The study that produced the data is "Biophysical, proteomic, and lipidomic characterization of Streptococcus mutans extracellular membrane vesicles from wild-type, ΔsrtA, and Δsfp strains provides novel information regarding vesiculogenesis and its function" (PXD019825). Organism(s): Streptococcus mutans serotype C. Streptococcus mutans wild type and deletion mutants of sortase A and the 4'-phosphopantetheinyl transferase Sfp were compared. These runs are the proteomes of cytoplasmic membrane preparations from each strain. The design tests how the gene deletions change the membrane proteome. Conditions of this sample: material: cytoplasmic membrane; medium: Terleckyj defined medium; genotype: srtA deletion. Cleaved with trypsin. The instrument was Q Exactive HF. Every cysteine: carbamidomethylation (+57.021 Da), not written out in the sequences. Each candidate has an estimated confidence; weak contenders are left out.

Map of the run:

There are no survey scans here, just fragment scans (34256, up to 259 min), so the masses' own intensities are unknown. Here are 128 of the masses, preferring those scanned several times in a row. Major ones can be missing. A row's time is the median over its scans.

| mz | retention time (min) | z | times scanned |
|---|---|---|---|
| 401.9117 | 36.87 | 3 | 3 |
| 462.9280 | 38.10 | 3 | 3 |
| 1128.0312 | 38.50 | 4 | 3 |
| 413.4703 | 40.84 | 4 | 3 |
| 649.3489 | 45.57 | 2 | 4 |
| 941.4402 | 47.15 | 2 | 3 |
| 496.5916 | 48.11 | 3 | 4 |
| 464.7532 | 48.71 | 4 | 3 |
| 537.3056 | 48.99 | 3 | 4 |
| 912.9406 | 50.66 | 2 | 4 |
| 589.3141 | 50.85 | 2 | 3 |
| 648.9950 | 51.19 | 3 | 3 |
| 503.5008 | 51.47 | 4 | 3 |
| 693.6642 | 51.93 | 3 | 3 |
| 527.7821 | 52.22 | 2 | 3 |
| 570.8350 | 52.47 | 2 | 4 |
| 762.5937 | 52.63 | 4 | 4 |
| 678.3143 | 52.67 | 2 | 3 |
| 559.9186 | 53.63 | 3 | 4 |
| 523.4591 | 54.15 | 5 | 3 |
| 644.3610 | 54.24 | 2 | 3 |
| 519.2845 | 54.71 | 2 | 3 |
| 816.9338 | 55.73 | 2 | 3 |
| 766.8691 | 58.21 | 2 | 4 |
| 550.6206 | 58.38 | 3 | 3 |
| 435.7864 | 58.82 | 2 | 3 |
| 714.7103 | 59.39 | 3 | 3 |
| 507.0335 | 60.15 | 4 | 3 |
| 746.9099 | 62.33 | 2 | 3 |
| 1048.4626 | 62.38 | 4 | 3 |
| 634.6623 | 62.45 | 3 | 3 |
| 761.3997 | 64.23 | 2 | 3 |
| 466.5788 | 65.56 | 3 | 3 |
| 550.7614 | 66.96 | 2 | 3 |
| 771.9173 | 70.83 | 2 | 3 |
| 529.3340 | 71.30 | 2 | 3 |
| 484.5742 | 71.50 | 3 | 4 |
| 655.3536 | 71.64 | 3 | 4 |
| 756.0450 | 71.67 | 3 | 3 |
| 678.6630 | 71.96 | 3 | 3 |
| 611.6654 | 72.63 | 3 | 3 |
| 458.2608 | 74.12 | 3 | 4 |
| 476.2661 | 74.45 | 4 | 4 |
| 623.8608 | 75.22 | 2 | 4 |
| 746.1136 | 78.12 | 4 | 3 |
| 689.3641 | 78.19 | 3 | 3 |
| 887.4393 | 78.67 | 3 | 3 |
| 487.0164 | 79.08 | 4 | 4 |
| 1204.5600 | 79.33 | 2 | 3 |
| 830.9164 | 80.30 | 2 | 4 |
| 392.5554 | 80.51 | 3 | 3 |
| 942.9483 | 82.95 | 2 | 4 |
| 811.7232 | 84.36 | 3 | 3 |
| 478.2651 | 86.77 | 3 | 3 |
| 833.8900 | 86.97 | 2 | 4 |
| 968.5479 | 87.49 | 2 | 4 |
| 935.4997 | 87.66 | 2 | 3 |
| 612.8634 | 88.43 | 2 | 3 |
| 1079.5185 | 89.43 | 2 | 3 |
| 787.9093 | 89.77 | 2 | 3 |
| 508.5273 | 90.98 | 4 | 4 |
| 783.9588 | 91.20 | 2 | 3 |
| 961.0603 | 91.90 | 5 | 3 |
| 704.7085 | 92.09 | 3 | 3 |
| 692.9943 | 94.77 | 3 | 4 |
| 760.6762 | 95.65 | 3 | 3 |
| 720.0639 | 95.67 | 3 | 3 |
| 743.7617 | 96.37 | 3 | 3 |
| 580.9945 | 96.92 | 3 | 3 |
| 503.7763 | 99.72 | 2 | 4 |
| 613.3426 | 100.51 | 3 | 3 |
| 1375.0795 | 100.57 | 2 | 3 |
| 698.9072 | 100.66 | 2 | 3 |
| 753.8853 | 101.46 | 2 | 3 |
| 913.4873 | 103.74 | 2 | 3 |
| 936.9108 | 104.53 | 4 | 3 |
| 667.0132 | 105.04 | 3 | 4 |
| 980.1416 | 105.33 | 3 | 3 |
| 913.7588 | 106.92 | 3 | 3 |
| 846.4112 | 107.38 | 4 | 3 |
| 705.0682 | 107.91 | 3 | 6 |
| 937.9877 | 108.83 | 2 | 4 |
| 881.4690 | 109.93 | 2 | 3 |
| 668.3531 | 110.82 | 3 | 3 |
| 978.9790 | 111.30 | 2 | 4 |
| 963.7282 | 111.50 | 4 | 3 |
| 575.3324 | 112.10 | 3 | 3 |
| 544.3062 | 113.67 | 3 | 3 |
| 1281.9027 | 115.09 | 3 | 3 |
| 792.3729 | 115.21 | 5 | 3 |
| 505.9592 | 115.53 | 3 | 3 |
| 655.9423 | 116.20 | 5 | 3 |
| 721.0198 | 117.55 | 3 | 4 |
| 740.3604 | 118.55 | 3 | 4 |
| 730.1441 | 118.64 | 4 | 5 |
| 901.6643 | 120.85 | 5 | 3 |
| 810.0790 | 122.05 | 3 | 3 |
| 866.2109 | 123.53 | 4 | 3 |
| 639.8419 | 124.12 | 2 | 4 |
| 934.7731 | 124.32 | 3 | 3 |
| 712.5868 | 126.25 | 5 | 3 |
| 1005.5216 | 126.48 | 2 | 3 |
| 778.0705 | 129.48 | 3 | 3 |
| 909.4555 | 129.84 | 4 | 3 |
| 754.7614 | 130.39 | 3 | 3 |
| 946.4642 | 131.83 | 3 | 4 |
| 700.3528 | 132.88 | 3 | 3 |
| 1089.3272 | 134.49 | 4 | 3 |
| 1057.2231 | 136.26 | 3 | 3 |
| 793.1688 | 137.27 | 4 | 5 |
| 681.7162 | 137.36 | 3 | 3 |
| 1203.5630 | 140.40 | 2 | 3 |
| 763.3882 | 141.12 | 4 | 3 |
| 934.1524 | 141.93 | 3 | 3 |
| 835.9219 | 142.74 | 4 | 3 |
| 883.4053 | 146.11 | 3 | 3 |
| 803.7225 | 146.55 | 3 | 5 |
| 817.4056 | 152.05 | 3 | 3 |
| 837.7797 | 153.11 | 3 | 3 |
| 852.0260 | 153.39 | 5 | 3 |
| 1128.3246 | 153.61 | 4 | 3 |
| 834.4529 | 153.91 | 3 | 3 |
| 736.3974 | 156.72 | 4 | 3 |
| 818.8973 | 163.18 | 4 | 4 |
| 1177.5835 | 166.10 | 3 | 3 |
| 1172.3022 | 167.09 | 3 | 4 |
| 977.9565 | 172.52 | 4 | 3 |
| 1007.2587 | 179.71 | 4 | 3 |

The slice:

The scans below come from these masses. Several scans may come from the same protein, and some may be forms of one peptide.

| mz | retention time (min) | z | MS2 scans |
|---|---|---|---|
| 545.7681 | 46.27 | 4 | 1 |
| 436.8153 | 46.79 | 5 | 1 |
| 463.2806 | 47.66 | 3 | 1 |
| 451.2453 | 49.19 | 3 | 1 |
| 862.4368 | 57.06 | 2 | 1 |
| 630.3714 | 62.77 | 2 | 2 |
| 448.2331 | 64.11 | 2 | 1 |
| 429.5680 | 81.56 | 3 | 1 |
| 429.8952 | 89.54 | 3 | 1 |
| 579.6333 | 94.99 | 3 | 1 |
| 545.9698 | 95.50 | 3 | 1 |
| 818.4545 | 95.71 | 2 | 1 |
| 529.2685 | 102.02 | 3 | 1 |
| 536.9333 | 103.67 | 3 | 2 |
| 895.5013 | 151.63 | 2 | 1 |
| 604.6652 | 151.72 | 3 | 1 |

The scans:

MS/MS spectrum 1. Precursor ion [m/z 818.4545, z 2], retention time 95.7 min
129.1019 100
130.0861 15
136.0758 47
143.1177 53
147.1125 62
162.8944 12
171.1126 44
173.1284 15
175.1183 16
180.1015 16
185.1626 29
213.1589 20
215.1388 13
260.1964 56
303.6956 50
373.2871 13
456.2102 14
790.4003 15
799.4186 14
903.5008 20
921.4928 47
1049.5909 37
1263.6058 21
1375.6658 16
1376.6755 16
Rank 1: GLTDSIKEFGSQILK
Probability correct: 0.90
Protein: CRISPR-associated endonuclease Cas9 (cas9, Q8DTE3)
Ions assigned:
m/z 147.1125: y1
m/z 260.1964: y2
m/z 373.2871: y3
m/z 921.4928: y8
m/z 1049.5909: y9
m/z 171.1126: b2
m/z 1263.6058: b12
m/z 129.1019: y1-H2O
m/z 130.0861: y1-NH3
m/z 903.5008: y8-H2O
m/z 456.2102: b5-H2O
m/z 143.1177: a2
m/z 215.1388: int LT

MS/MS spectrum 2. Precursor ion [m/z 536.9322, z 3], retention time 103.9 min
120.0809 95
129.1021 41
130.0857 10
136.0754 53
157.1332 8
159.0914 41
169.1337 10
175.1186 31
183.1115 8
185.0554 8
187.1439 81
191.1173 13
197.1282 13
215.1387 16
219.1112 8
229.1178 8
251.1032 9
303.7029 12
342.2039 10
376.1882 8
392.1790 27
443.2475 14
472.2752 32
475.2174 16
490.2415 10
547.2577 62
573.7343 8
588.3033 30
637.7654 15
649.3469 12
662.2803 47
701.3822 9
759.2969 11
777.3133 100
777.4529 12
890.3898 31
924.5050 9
Rank 1: TILDYLIDDGNSNR
Probability correct: 0.99
Protein: CRISPR-associated endonuclease Cas9 (cas9, Q8DTE3)
Ions assigned:
m/z 175.1186: y1
m/z 376.1882: y3
m/z 490.2415: y4
m/z 547.2577: y5
m/z 662.2803: y6
m/z 777.3133: y7
m/z 890.3898: y8
m/z 215.1387: b2
m/z 443.2475: b4
m/z 759.2969: y7-H2O
m/z 197.1282: b2-H2O
m/z 588.3033: b5-H2O
m/z 701.3822: b6-H2O
m/z 187.1439: a2
m/z 229.1178: int LD
m/z 342.2039: int ILD
m/z 392.1790: int LDY
m/z 136.0754: Imm-Y

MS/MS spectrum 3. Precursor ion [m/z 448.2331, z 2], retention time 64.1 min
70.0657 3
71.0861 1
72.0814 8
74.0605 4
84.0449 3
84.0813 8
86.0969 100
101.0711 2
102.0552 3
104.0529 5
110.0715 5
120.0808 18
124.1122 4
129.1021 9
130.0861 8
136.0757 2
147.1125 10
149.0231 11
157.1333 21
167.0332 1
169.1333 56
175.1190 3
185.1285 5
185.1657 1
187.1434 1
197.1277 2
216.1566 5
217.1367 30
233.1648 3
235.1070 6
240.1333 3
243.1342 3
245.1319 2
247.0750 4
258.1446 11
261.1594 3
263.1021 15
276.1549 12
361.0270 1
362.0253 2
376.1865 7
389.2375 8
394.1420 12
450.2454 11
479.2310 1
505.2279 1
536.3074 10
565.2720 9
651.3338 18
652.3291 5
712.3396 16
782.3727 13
Rank 1: LMDFLEK
Probability correct: 0.99
Protein: CRISPR-associated endonuclease Cas9 (cas9, Q8DTE3)
Ions assigned:
m/z 147.1125: y1
m/z 276.1549: y2
m/z 389.2375: y3
m/z 536.3074: y4
m/z 651.3338: y5
m/z 782.3727: y6
m/z 245.1319: b2
m/z 129.1021: y1-H2O
m/z 130.0861: y1-NH3
m/z 258.1446: y2-H2O
m/z 217.1367: a2
m/z 233.1648: int FL-CO
m/z 235.1070: int DF-CO
m/z 243.1342: int LE
m/z 247.0750: int MD
m/z 261.1594: int FL
m/z 263.1021: int DF
m/z 376.1865: int DFL
m/z 394.1420: int MDF
m/z 505.2279: int DFLE
m/z 84.0449: Imm-E-H2O
m/z 84.0813: Imm-K-NH3
m/z 86.0969: Imm-L/I
m/z 102.0552: Imm-E
m/z 104.0529: Imm-M
m/z 120.0808: Imm-F

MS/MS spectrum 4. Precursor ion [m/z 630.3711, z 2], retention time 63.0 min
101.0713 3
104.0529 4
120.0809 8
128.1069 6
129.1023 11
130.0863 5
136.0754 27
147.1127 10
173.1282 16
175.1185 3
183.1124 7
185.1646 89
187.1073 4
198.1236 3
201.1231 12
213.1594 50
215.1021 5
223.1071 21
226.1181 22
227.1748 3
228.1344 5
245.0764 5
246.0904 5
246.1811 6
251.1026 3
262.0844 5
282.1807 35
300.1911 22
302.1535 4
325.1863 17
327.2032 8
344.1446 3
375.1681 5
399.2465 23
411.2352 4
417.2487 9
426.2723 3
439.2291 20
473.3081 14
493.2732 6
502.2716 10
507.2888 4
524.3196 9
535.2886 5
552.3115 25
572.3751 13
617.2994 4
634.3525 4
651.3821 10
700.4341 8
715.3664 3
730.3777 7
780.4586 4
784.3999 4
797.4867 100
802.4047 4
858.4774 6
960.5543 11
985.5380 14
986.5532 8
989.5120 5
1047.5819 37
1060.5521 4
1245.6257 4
Rank 1: VLSYPQVNIVK
Probability correct: 0.99
Protein: CRISPR-associated endonuclease Cas9 (cas9, Q8DTE3)
Ions assigned:
m/z 147.1127: y1
m/z 246.1811: y2
m/z 473.3081: y4
m/z 572.3751: y5
m/z 700.4341: y6
m/z 797.4867: y7
m/z 399.2465: y7++
m/z 960.5543: y8
m/z 1047.5819: y9
m/z 213.1594: b2
m/z 300.1911: b3
m/z 129.1023: y1-H2O
m/z 130.0863: y1-NH3
m/z 780.4586: y7-NH3
m/z 282.1807: b3-H2O
m/z 185.1646: a2
m/z 173.1282: int LS-CO
m/z 183.1124: int LS-H2O
m/z 198.1236: int PQ-CO
m/z 201.1231: int LS
m/z 223.1071: int SY-CO
m/z 226.1181: int PQ
m/z 228.1344: int QV
m/z 251.1026: int SY
m/z 325.1863: int PQV
m/z 327.2032: int VNI
m/z 426.2723: int VNIV
m/z 439.2291: int PQVN
m/z 552.3115: int PQVNI
m/z 651.3821: int PQVNIV
m/z 101.0713: Imm-Q
m/z 136.0754: Imm-Y

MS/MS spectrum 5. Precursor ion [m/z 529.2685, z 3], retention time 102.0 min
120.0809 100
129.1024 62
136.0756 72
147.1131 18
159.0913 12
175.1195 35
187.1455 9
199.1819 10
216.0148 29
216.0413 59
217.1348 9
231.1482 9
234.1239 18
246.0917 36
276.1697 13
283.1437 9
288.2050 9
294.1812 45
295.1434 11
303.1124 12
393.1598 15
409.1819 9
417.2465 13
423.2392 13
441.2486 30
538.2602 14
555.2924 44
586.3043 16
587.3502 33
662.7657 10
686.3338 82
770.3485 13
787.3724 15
Rank 1: KFFYSNIMNFFK
Probability correct: 0.99
Protein: CRISPR-associated endonuclease Cas9 (cas9, Q8DTE3)
Ions assigned:
m/z 147.1131: y1
m/z 294.1812: y2
m/z 441.2486: y3
m/z 555.2924: y4
m/z 686.3338: y5
m/z 276.1697: b2
m/z 423.2392: b3
m/z 586.3043: b4
m/z 787.3724: b6
m/z 129.1024: y1-H2O
m/z 538.2602: y4-NH3
m/z 770.3485: b6-NH3
m/z 246.0917: int MN
m/z 295.1434: int FF
m/z 393.1598: int MNF
m/z 120.0809: Imm-F
m/z 136.0756: Imm-Y

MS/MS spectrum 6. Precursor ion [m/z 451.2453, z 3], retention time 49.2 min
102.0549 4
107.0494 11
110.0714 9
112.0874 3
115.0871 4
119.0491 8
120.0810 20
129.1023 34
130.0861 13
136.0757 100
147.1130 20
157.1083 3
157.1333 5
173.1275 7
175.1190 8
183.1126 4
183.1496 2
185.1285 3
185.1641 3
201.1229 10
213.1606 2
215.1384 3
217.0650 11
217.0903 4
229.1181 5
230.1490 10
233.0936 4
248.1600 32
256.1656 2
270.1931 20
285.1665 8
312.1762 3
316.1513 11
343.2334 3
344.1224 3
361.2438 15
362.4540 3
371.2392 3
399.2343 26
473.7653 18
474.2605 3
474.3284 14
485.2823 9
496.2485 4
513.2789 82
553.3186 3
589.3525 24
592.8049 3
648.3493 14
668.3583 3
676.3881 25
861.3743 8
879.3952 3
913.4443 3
Rank 1: RLENYSDLLTK
Probability correct: 0.99
Protein: CRISPR-associated endonuclease Cas9 (cas9, Q8DTE3)
Ions assigned:
m/z 147.1130: y1
m/z 248.1600: y2
m/z 361.2438: y3
m/z 474.3284: y4
m/z 589.3525: y5
m/z 676.3881: y6
m/z 270.1931: b2
m/z 399.2343: b3
m/z 513.2789: b4
m/z 496.2485: b8++
m/z 129.1023: y1-H2O
m/z 130.0861: y1-NH3
m/z 230.1490: y2-H2O
m/z 343.2334: y3-H2O
m/z 861.3743: b7-NH3
m/z 371.2392: a3
m/z 485.2823: a4
m/z 201.1229: int DL-CO
m/z 215.1384: int LT
m/z 229.1181: int DL
m/z 316.1513: int SDL
m/z 102.0549: Imm-E
m/z 112.0874: Imm-R-NH3
m/z 136.0757: Imm-Y

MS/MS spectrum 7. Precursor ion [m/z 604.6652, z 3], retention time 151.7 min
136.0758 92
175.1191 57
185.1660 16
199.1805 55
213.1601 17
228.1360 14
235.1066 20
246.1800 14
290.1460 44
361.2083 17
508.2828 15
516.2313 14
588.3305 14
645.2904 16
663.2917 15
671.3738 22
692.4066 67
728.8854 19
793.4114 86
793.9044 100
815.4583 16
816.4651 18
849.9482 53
Rank 1: ILEDIVLTLTLFEDR and a sodium ion in place of a proton (+21.982 Da), position not fixed by the fragments
Probability correct: 0.30
Protein: CRISPR-associated endonuclease Cas9 (cas9, Q8DTE3), if the peptide is right
Ions assigned:
m/z 175.1191: y1
m/z 290.1460: y2
m/z 671.3738: y11++
m/z 728.8854: y12++
m/z 793.4114: y13++
m/z 849.9482: y14++
m/z 199.1805: a2
m/z 185.1660: int IV-CO
m/z 213.1601: int IV

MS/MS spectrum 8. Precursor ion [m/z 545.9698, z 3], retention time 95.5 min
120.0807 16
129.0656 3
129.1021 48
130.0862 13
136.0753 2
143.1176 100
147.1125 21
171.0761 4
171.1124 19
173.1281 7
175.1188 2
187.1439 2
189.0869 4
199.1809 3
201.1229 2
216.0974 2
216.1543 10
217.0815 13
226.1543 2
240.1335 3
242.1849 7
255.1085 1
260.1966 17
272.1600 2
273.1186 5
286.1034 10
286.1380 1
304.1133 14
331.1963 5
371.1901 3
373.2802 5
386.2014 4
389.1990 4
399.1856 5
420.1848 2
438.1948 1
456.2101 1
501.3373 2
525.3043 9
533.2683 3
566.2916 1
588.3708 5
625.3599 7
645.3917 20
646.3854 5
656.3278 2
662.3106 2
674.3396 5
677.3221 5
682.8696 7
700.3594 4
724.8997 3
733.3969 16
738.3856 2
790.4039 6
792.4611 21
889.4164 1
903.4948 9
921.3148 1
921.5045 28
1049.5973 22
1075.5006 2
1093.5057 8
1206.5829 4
The same neutral mass as scan 1, in a different charge state and at about the same time. The peaks in common include that scan's b2, y1, y2, y3, y8 and y9.
Rank 1: GLTDSIKEFGSQILK
Probability correct: 0.99
Protein: CRISPR-associated endonuclease Cas9 (cas9, Q8DTE3)
Ions assigned:
m/z 147.1125: y1
m/z 260.1966: y2
m/z 373.2802: y3
m/z 187.1439: y3++
m/z 501.3373: y4
m/z 588.3708: y5
m/z 645.3917: y6
m/z 792.4611: y7
m/z 921.5045: y8
m/z 1049.5973: y9
m/z 525.3043: y9++
m/z 625.3599: y11++
m/z 682.8696: y12++
m/z 733.3969: y13++
m/z 171.1124: b2
m/z 272.1600: b3
m/z 129.1021: y1-H2O
m/z 130.0862: y1-NH3
m/z 242.1849: y2-H2O
m/z 903.4948: y8-H2O
m/z 456.2101: b5-H2O
m/z 143.1176: a2
m/z 173.1281: int SI-CO
m/z 189.0869: int TD-CO
m/z 201.1229: int SI
m/z 216.0974: int SQ
m/z 217.0815: int TD
m/z 255.1085: int GSQ-H2O
m/z 273.1186: int GSQ
m/z 286.1034: int TDS-H2O
m/z 304.1133: int TDS
m/z 386.2014: int GSQI
m/z 420.1848: int FGSQ
m/z 120.0807: Imm-F

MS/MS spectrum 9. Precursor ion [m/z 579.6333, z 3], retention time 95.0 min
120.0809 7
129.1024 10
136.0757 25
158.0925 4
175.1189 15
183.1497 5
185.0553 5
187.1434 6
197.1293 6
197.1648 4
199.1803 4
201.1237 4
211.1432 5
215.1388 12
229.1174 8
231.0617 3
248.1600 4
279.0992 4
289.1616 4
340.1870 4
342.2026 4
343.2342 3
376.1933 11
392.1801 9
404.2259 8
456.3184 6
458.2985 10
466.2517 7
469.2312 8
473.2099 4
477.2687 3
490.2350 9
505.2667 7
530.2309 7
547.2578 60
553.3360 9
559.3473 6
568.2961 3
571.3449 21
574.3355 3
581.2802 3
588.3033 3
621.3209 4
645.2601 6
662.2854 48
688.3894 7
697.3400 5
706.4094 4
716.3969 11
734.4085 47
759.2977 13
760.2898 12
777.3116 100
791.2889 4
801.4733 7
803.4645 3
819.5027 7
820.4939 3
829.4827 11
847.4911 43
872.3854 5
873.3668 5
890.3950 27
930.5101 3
Relative to scan 2, this peptide measures about 128.10 Da heavier. Shared peaks include scan 2's y1, y3, y4, y5, y6, y7 and y8. Moved by the same mass: that scan's b2 to 343.2342 (b3 here), b4 to 571.3449 (b5 here).
Rank 1: KTILDYLIDDGNSNR
Probability correct: 0.99
Protein: CRISPR-associated endonuclease Cas9 (cas9, Q8DTE3)
Ions assigned:
m/z 175.1189: y1
m/z 289.1616: y2
m/z 376.1933: y3
m/z 490.2350: y4
m/z 547.2578: y5
m/z 662.2854: y6
m/z 777.3116: y7
m/z 890.3950: y8
m/z 343.2342: b3
m/z 456.3184: b4
m/z 571.3449: b5
m/z 734.4085: b6
m/z 847.4911: b7
m/z 158.0925: y1-NH3
m/z 473.2099: y4-NH3
m/z 530.2309: y5-NH3
m/z 645.2601: y6-NH3
m/z 759.2977: y7-H2O
m/z 760.2898: y7-NH3
m/z 872.3854: y8-H2O
m/z 873.3668: y8-NH3
m/z 553.3360: b5-H2O
m/z 716.3969: b6-H2O
m/z 829.4827: b7-H2O
m/z 706.4094: a6
m/z 819.5027: a7
m/z 187.1434: int TI-CO
m/z 197.1293: int TI-H2O
m/z 201.1237: int LD-CO
m/z 215.1388: int TI
m/z 229.1174: int LD
m/z 231.0617: int DD
m/z 279.0992: int DY
m/z 342.2026: int ILD
m/z 392.1801: int LDY
m/z 505.2667: int ILDY
m/z 136.0757: Imm-Y

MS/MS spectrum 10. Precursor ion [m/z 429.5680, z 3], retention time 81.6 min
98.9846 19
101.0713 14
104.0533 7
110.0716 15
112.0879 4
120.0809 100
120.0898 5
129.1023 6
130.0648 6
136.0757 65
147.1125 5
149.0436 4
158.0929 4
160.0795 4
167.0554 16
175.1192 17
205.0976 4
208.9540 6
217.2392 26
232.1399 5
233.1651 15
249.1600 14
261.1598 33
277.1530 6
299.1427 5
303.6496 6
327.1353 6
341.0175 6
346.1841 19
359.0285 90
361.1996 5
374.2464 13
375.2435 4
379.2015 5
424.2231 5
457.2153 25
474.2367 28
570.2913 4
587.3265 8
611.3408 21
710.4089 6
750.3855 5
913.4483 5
Rank 1: LFLYYLQNGR
Probability correct: 0.99
Protein: CRISPR-associated endonuclease Cas9 (cas9, Q8DTE3)
Ions assigned:
m/z 175.1192: y1
m/z 232.1399: y2
m/z 346.1841: y3
m/z 474.2367: y4
m/z 587.3265: y5
m/z 750.3855: y6
m/z 913.4483: y7
m/z 261.1598: b2
m/z 374.2464: b3
m/z 158.0929: y1-NH3
m/z 457.2153: y4-NH3
m/z 570.2913: y5-NH3
m/z 233.1651: a2
m/z 249.1600: int LY-CO
m/z 277.1530: int LY
m/z 327.1353: int YY
m/z 424.2231: int FLY
m/z 101.0713: Imm-Q
m/z 112.0879: Imm-R-NH3
m/z 120.0809: Imm-F
m/z 136.0757: Imm-Y

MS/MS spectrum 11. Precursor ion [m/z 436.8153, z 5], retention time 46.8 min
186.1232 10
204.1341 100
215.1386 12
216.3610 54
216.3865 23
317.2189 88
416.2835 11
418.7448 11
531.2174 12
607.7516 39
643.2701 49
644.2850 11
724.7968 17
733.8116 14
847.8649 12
Rank 1: EINDYHHAHDAYLNAVIGK
Probability correct: 0.60
Protein: CRISPR-associated endonuclease Cas9 (cas9, Q8DTE3), if the peptide is right
Ions assigned:
m/z 204.1341: y2
m/z 317.2189: y3
m/z 416.2835: y4
m/z 733.8116: b12++
m/z 186.1232: y2-H2O
m/z 607.7516: b10-H2O++
m/z 643.2701: b11-H2O++
m/z 724.7968: b12-H2O++
m/z 215.1386: a2

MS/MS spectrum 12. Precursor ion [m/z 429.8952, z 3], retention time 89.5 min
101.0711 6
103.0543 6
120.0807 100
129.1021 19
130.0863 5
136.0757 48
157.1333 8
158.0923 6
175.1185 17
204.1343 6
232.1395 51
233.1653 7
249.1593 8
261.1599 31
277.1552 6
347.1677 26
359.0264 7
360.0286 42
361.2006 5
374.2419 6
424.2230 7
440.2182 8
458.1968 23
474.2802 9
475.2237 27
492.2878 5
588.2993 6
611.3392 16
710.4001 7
Against scan 10, this peptide measures about 0.98 Da heavier. Recurring here: that scan's b2, b3, y1 and y2. Moved by the same mass: scan 10's y3 to 347.1677, y4 to 475.2237.
Rank 1: LFLYYLQN(deam)GR
Probability correct: 0.99
Protein: CRISPR-associated endonuclease Cas9 (cas9, Q8DTE3)
Ions assigned:
m/z 175.1185: y1
m/z 232.1395: y2
m/z 347.1677: y3
m/z 475.2237: y4
m/z 261.1599: b2
m/z 374.2419: b3
m/z 158.0923: y1-NH3
m/z 458.1968: y4-NH3
m/z 233.1653: a2
m/z 424.2230: prec-NH3+++
m/z 249.1593: int LY-CO
m/z 277.1552: int LY
m/z 440.2182: int LYY
m/z 101.0711: Imm-Q
m/z 120.0807: Imm-F
m/z 136.0757: Imm-Y

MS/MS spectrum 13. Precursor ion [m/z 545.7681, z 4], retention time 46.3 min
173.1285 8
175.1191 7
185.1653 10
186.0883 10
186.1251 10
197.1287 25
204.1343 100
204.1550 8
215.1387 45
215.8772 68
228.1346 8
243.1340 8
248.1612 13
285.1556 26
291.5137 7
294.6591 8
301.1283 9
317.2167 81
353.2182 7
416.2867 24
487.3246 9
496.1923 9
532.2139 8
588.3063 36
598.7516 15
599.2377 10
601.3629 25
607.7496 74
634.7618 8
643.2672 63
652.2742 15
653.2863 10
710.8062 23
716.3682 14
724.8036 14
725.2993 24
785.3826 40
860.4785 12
Rank 1: EINDYHHAHDAYLNAVIGK
Probability correct: 0.90
Protein: CRISPR-associated endonuclease Cas9 (cas9, Q8DTE3)
Ions assigned:
m/z 204.1343: y2
m/z 317.2167: y3
m/z 416.2867: y4
m/z 487.3246: y5
m/z 601.3629: y6
m/z 243.1340: b2
m/z 652.2742: b11++
m/z 186.1251: y2-H2O
m/z 860.4785: y8-NH3
m/z 607.7496: b10-H2O++
m/z 643.2672: b11-H2O++
m/z 724.8036: b12-H2O++
m/z 725.2993: b12-NH3++
m/z 215.1387: a2
m/z 186.0883: int NA
m/z 228.1346: int IN
m/z 285.1556: int NAV
m/z 301.1283: int YH

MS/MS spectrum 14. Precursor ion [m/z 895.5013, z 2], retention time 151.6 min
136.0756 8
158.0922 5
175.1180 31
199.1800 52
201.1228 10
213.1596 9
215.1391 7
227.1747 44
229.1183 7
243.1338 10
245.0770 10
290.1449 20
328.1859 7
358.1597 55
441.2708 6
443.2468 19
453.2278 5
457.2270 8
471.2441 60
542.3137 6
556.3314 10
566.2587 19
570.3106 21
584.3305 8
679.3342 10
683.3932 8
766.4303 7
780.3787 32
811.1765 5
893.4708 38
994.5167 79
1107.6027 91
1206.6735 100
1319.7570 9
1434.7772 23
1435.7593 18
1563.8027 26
Rank 1: ILEDIVLTLTLFEDR
Probability correct: 0.99
Protein: CRISPR-associated endonuclease Cas9 (cas9, Q8DTE3)
Ions assigned:
m/z 175.1180: y1
m/z 290.1449: y2
m/z 566.2587: y4
m/z 679.3342: y5
m/z 780.3787: y6
m/z 893.4708: y7
m/z 994.5167: y8
m/z 1107.6027: y9
m/z 1206.6735: y10
m/z 1319.7570: y11
m/z 1434.7772: y12
m/z 1563.8027: y13
m/z 227.1747: b2
m/z 471.2441: b4
m/z 584.3305: b5
m/z 683.3932: b6
m/z 158.0922: y1-NH3
m/z 453.2278: b4-H2O
m/z 199.1800: a2
m/z 443.2468: a4
m/z 556.3314: a5
m/z 201.1228: int DI-CO
m/z 213.1596: int IV
m/z 215.1391: int LT
m/z 229.1183: int DI
m/z 243.1338: int LE
m/z 245.0770: int ED
m/z 328.1859: int DIV
m/z 358.1597: int LED
m/z 441.2708: int DIVL
m/z 457.2270: int EDIV

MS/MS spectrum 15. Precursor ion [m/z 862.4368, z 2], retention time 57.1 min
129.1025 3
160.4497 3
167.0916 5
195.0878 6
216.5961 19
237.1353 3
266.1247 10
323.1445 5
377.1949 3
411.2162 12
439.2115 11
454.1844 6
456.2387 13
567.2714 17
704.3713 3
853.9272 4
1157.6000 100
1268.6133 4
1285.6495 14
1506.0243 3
Rank 1: IMGHQPENIVVEMAR
Probability correct: 0.90
Protein: CRISPR-associated endonuclease Cas9 (cas9, Q8DTE3)
Ions assigned:
m/z 377.1949: y3
m/z 704.3713: y6
m/z 1157.6000: y10
m/z 1285.6495: y11
m/z 439.2115: b4
m/z 567.2714: b5
m/z 1268.6133: y11-NH3
m/z 411.2162: a4
m/z 853.9272: prec-NH3++
m/z 167.0916: int GH-CO
m/z 195.0878: int GH
m/z 266.1247: int HQ
m/z 323.1445: int GHQ
m/z 454.1844: int MGHQ

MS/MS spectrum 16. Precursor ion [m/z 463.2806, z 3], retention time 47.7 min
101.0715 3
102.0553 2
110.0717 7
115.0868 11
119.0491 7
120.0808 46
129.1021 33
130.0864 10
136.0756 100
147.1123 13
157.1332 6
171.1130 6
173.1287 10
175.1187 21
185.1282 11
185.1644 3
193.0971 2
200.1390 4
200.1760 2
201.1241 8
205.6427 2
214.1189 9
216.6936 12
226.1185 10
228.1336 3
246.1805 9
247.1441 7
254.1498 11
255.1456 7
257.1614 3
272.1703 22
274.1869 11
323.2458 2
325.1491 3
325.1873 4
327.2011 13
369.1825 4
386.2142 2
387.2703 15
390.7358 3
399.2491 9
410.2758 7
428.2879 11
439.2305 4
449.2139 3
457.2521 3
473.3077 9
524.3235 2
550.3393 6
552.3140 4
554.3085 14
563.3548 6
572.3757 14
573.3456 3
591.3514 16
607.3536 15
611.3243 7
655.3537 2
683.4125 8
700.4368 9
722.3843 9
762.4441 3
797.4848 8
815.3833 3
Relative to scan 4, the neutral mass is about 128.09 Da heavier. Shared peaks include scan 4's y1, y2, y4, y5, y6, y7 and y7++. Moved by the same mass: scan 4's b3 to 428.2879 (b4 here).
Rank 1: KVLSYPQVNIVK
Probability correct: 0.99
Protein: CRISPR-associated endonuclease Cas9 (cas9, Q8DTE3)
Ions assigned:
m/z 147.1123: y1
m/z 246.1805: y2
m/z 473.3077: y4
m/z 572.3757: y5
m/z 700.4368: y6
m/z 797.4848: y7
m/z 399.2491: y7++
m/z 428.2879: b4
m/z 591.3514: b5
m/z 129.1021: y1-H2O
m/z 130.0864: y1-NH3
m/z 683.4125: y6-NH3
m/z 390.7358: y7-NH3++
m/z 323.2458: b3-H2O
m/z 410.2758: b4-H2O
m/z 205.6427: b4-H2O++
m/z 573.3456: b5-H2O
m/z 200.1760: a2
m/z 563.3548: a5
m/z 325.1873: int PQV
m/z 327.2011: int VNI
m/z 439.2305: int PQVN
m/z 552.3140: int PQVNI
m/z 101.0715: Imm-Q
m/z 136.0756: Imm-Y

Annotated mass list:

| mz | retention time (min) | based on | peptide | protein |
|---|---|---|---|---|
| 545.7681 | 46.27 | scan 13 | EINDYHHAHDAYLNAVIGK | cas9 |
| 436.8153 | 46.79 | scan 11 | EINDYHHAHDAYLNAVIGK (uncertain) | cas9, if the peptide is right |
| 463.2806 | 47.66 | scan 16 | KVLSYPQVNIVK | cas9 |
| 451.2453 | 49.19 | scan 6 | RLENYSDLLTK | cas9 |
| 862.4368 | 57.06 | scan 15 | IMGHQPENIVVEMAR | cas9 |
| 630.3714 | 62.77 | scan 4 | VLSYPQVNIVK | cas9 |
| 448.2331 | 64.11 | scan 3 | LMDFLEK | cas9 |
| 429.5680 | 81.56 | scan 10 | LFLYYLQNGR | cas9 |
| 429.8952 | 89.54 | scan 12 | LFLYYLQN(deam)GR | cas9 |
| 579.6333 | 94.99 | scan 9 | KTILDYLIDDGNSNR | cas9 |
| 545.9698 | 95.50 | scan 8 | GLTDSIKEFGSQILK | cas9 |
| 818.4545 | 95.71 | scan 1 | GLTDSIKEFGSQILK | cas9 |
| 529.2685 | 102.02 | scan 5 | KFFYSNIMNFFK | cas9 |
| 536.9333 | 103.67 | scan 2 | TILDYLIDDGNSNR | cas9 |
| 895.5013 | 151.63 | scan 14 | ILEDIVLTLTLFEDR | cas9 |
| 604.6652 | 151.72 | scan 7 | ILEDIVLTLTLFEDR + a sodium ion in place of a proton (+21.982 Da) (site open) (only a guess) | cas9, if the peptide is right |

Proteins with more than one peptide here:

- Scans 1, 2, 3, 4, 5, 6, 8, 9, 10, 12, 13, 14, 15 and 16: 12 peptides of CRISPR-associated endonuclease Cas9 (cas9, Q8DTE3). These scans cover residues 563-569, 616-630, 636-646, 678-692, 751-765, 783-797, 811-820, 977-995, 1028-1039 and 1064-1075 of its 1345 residues. Scans 7 and 11 may belong here too.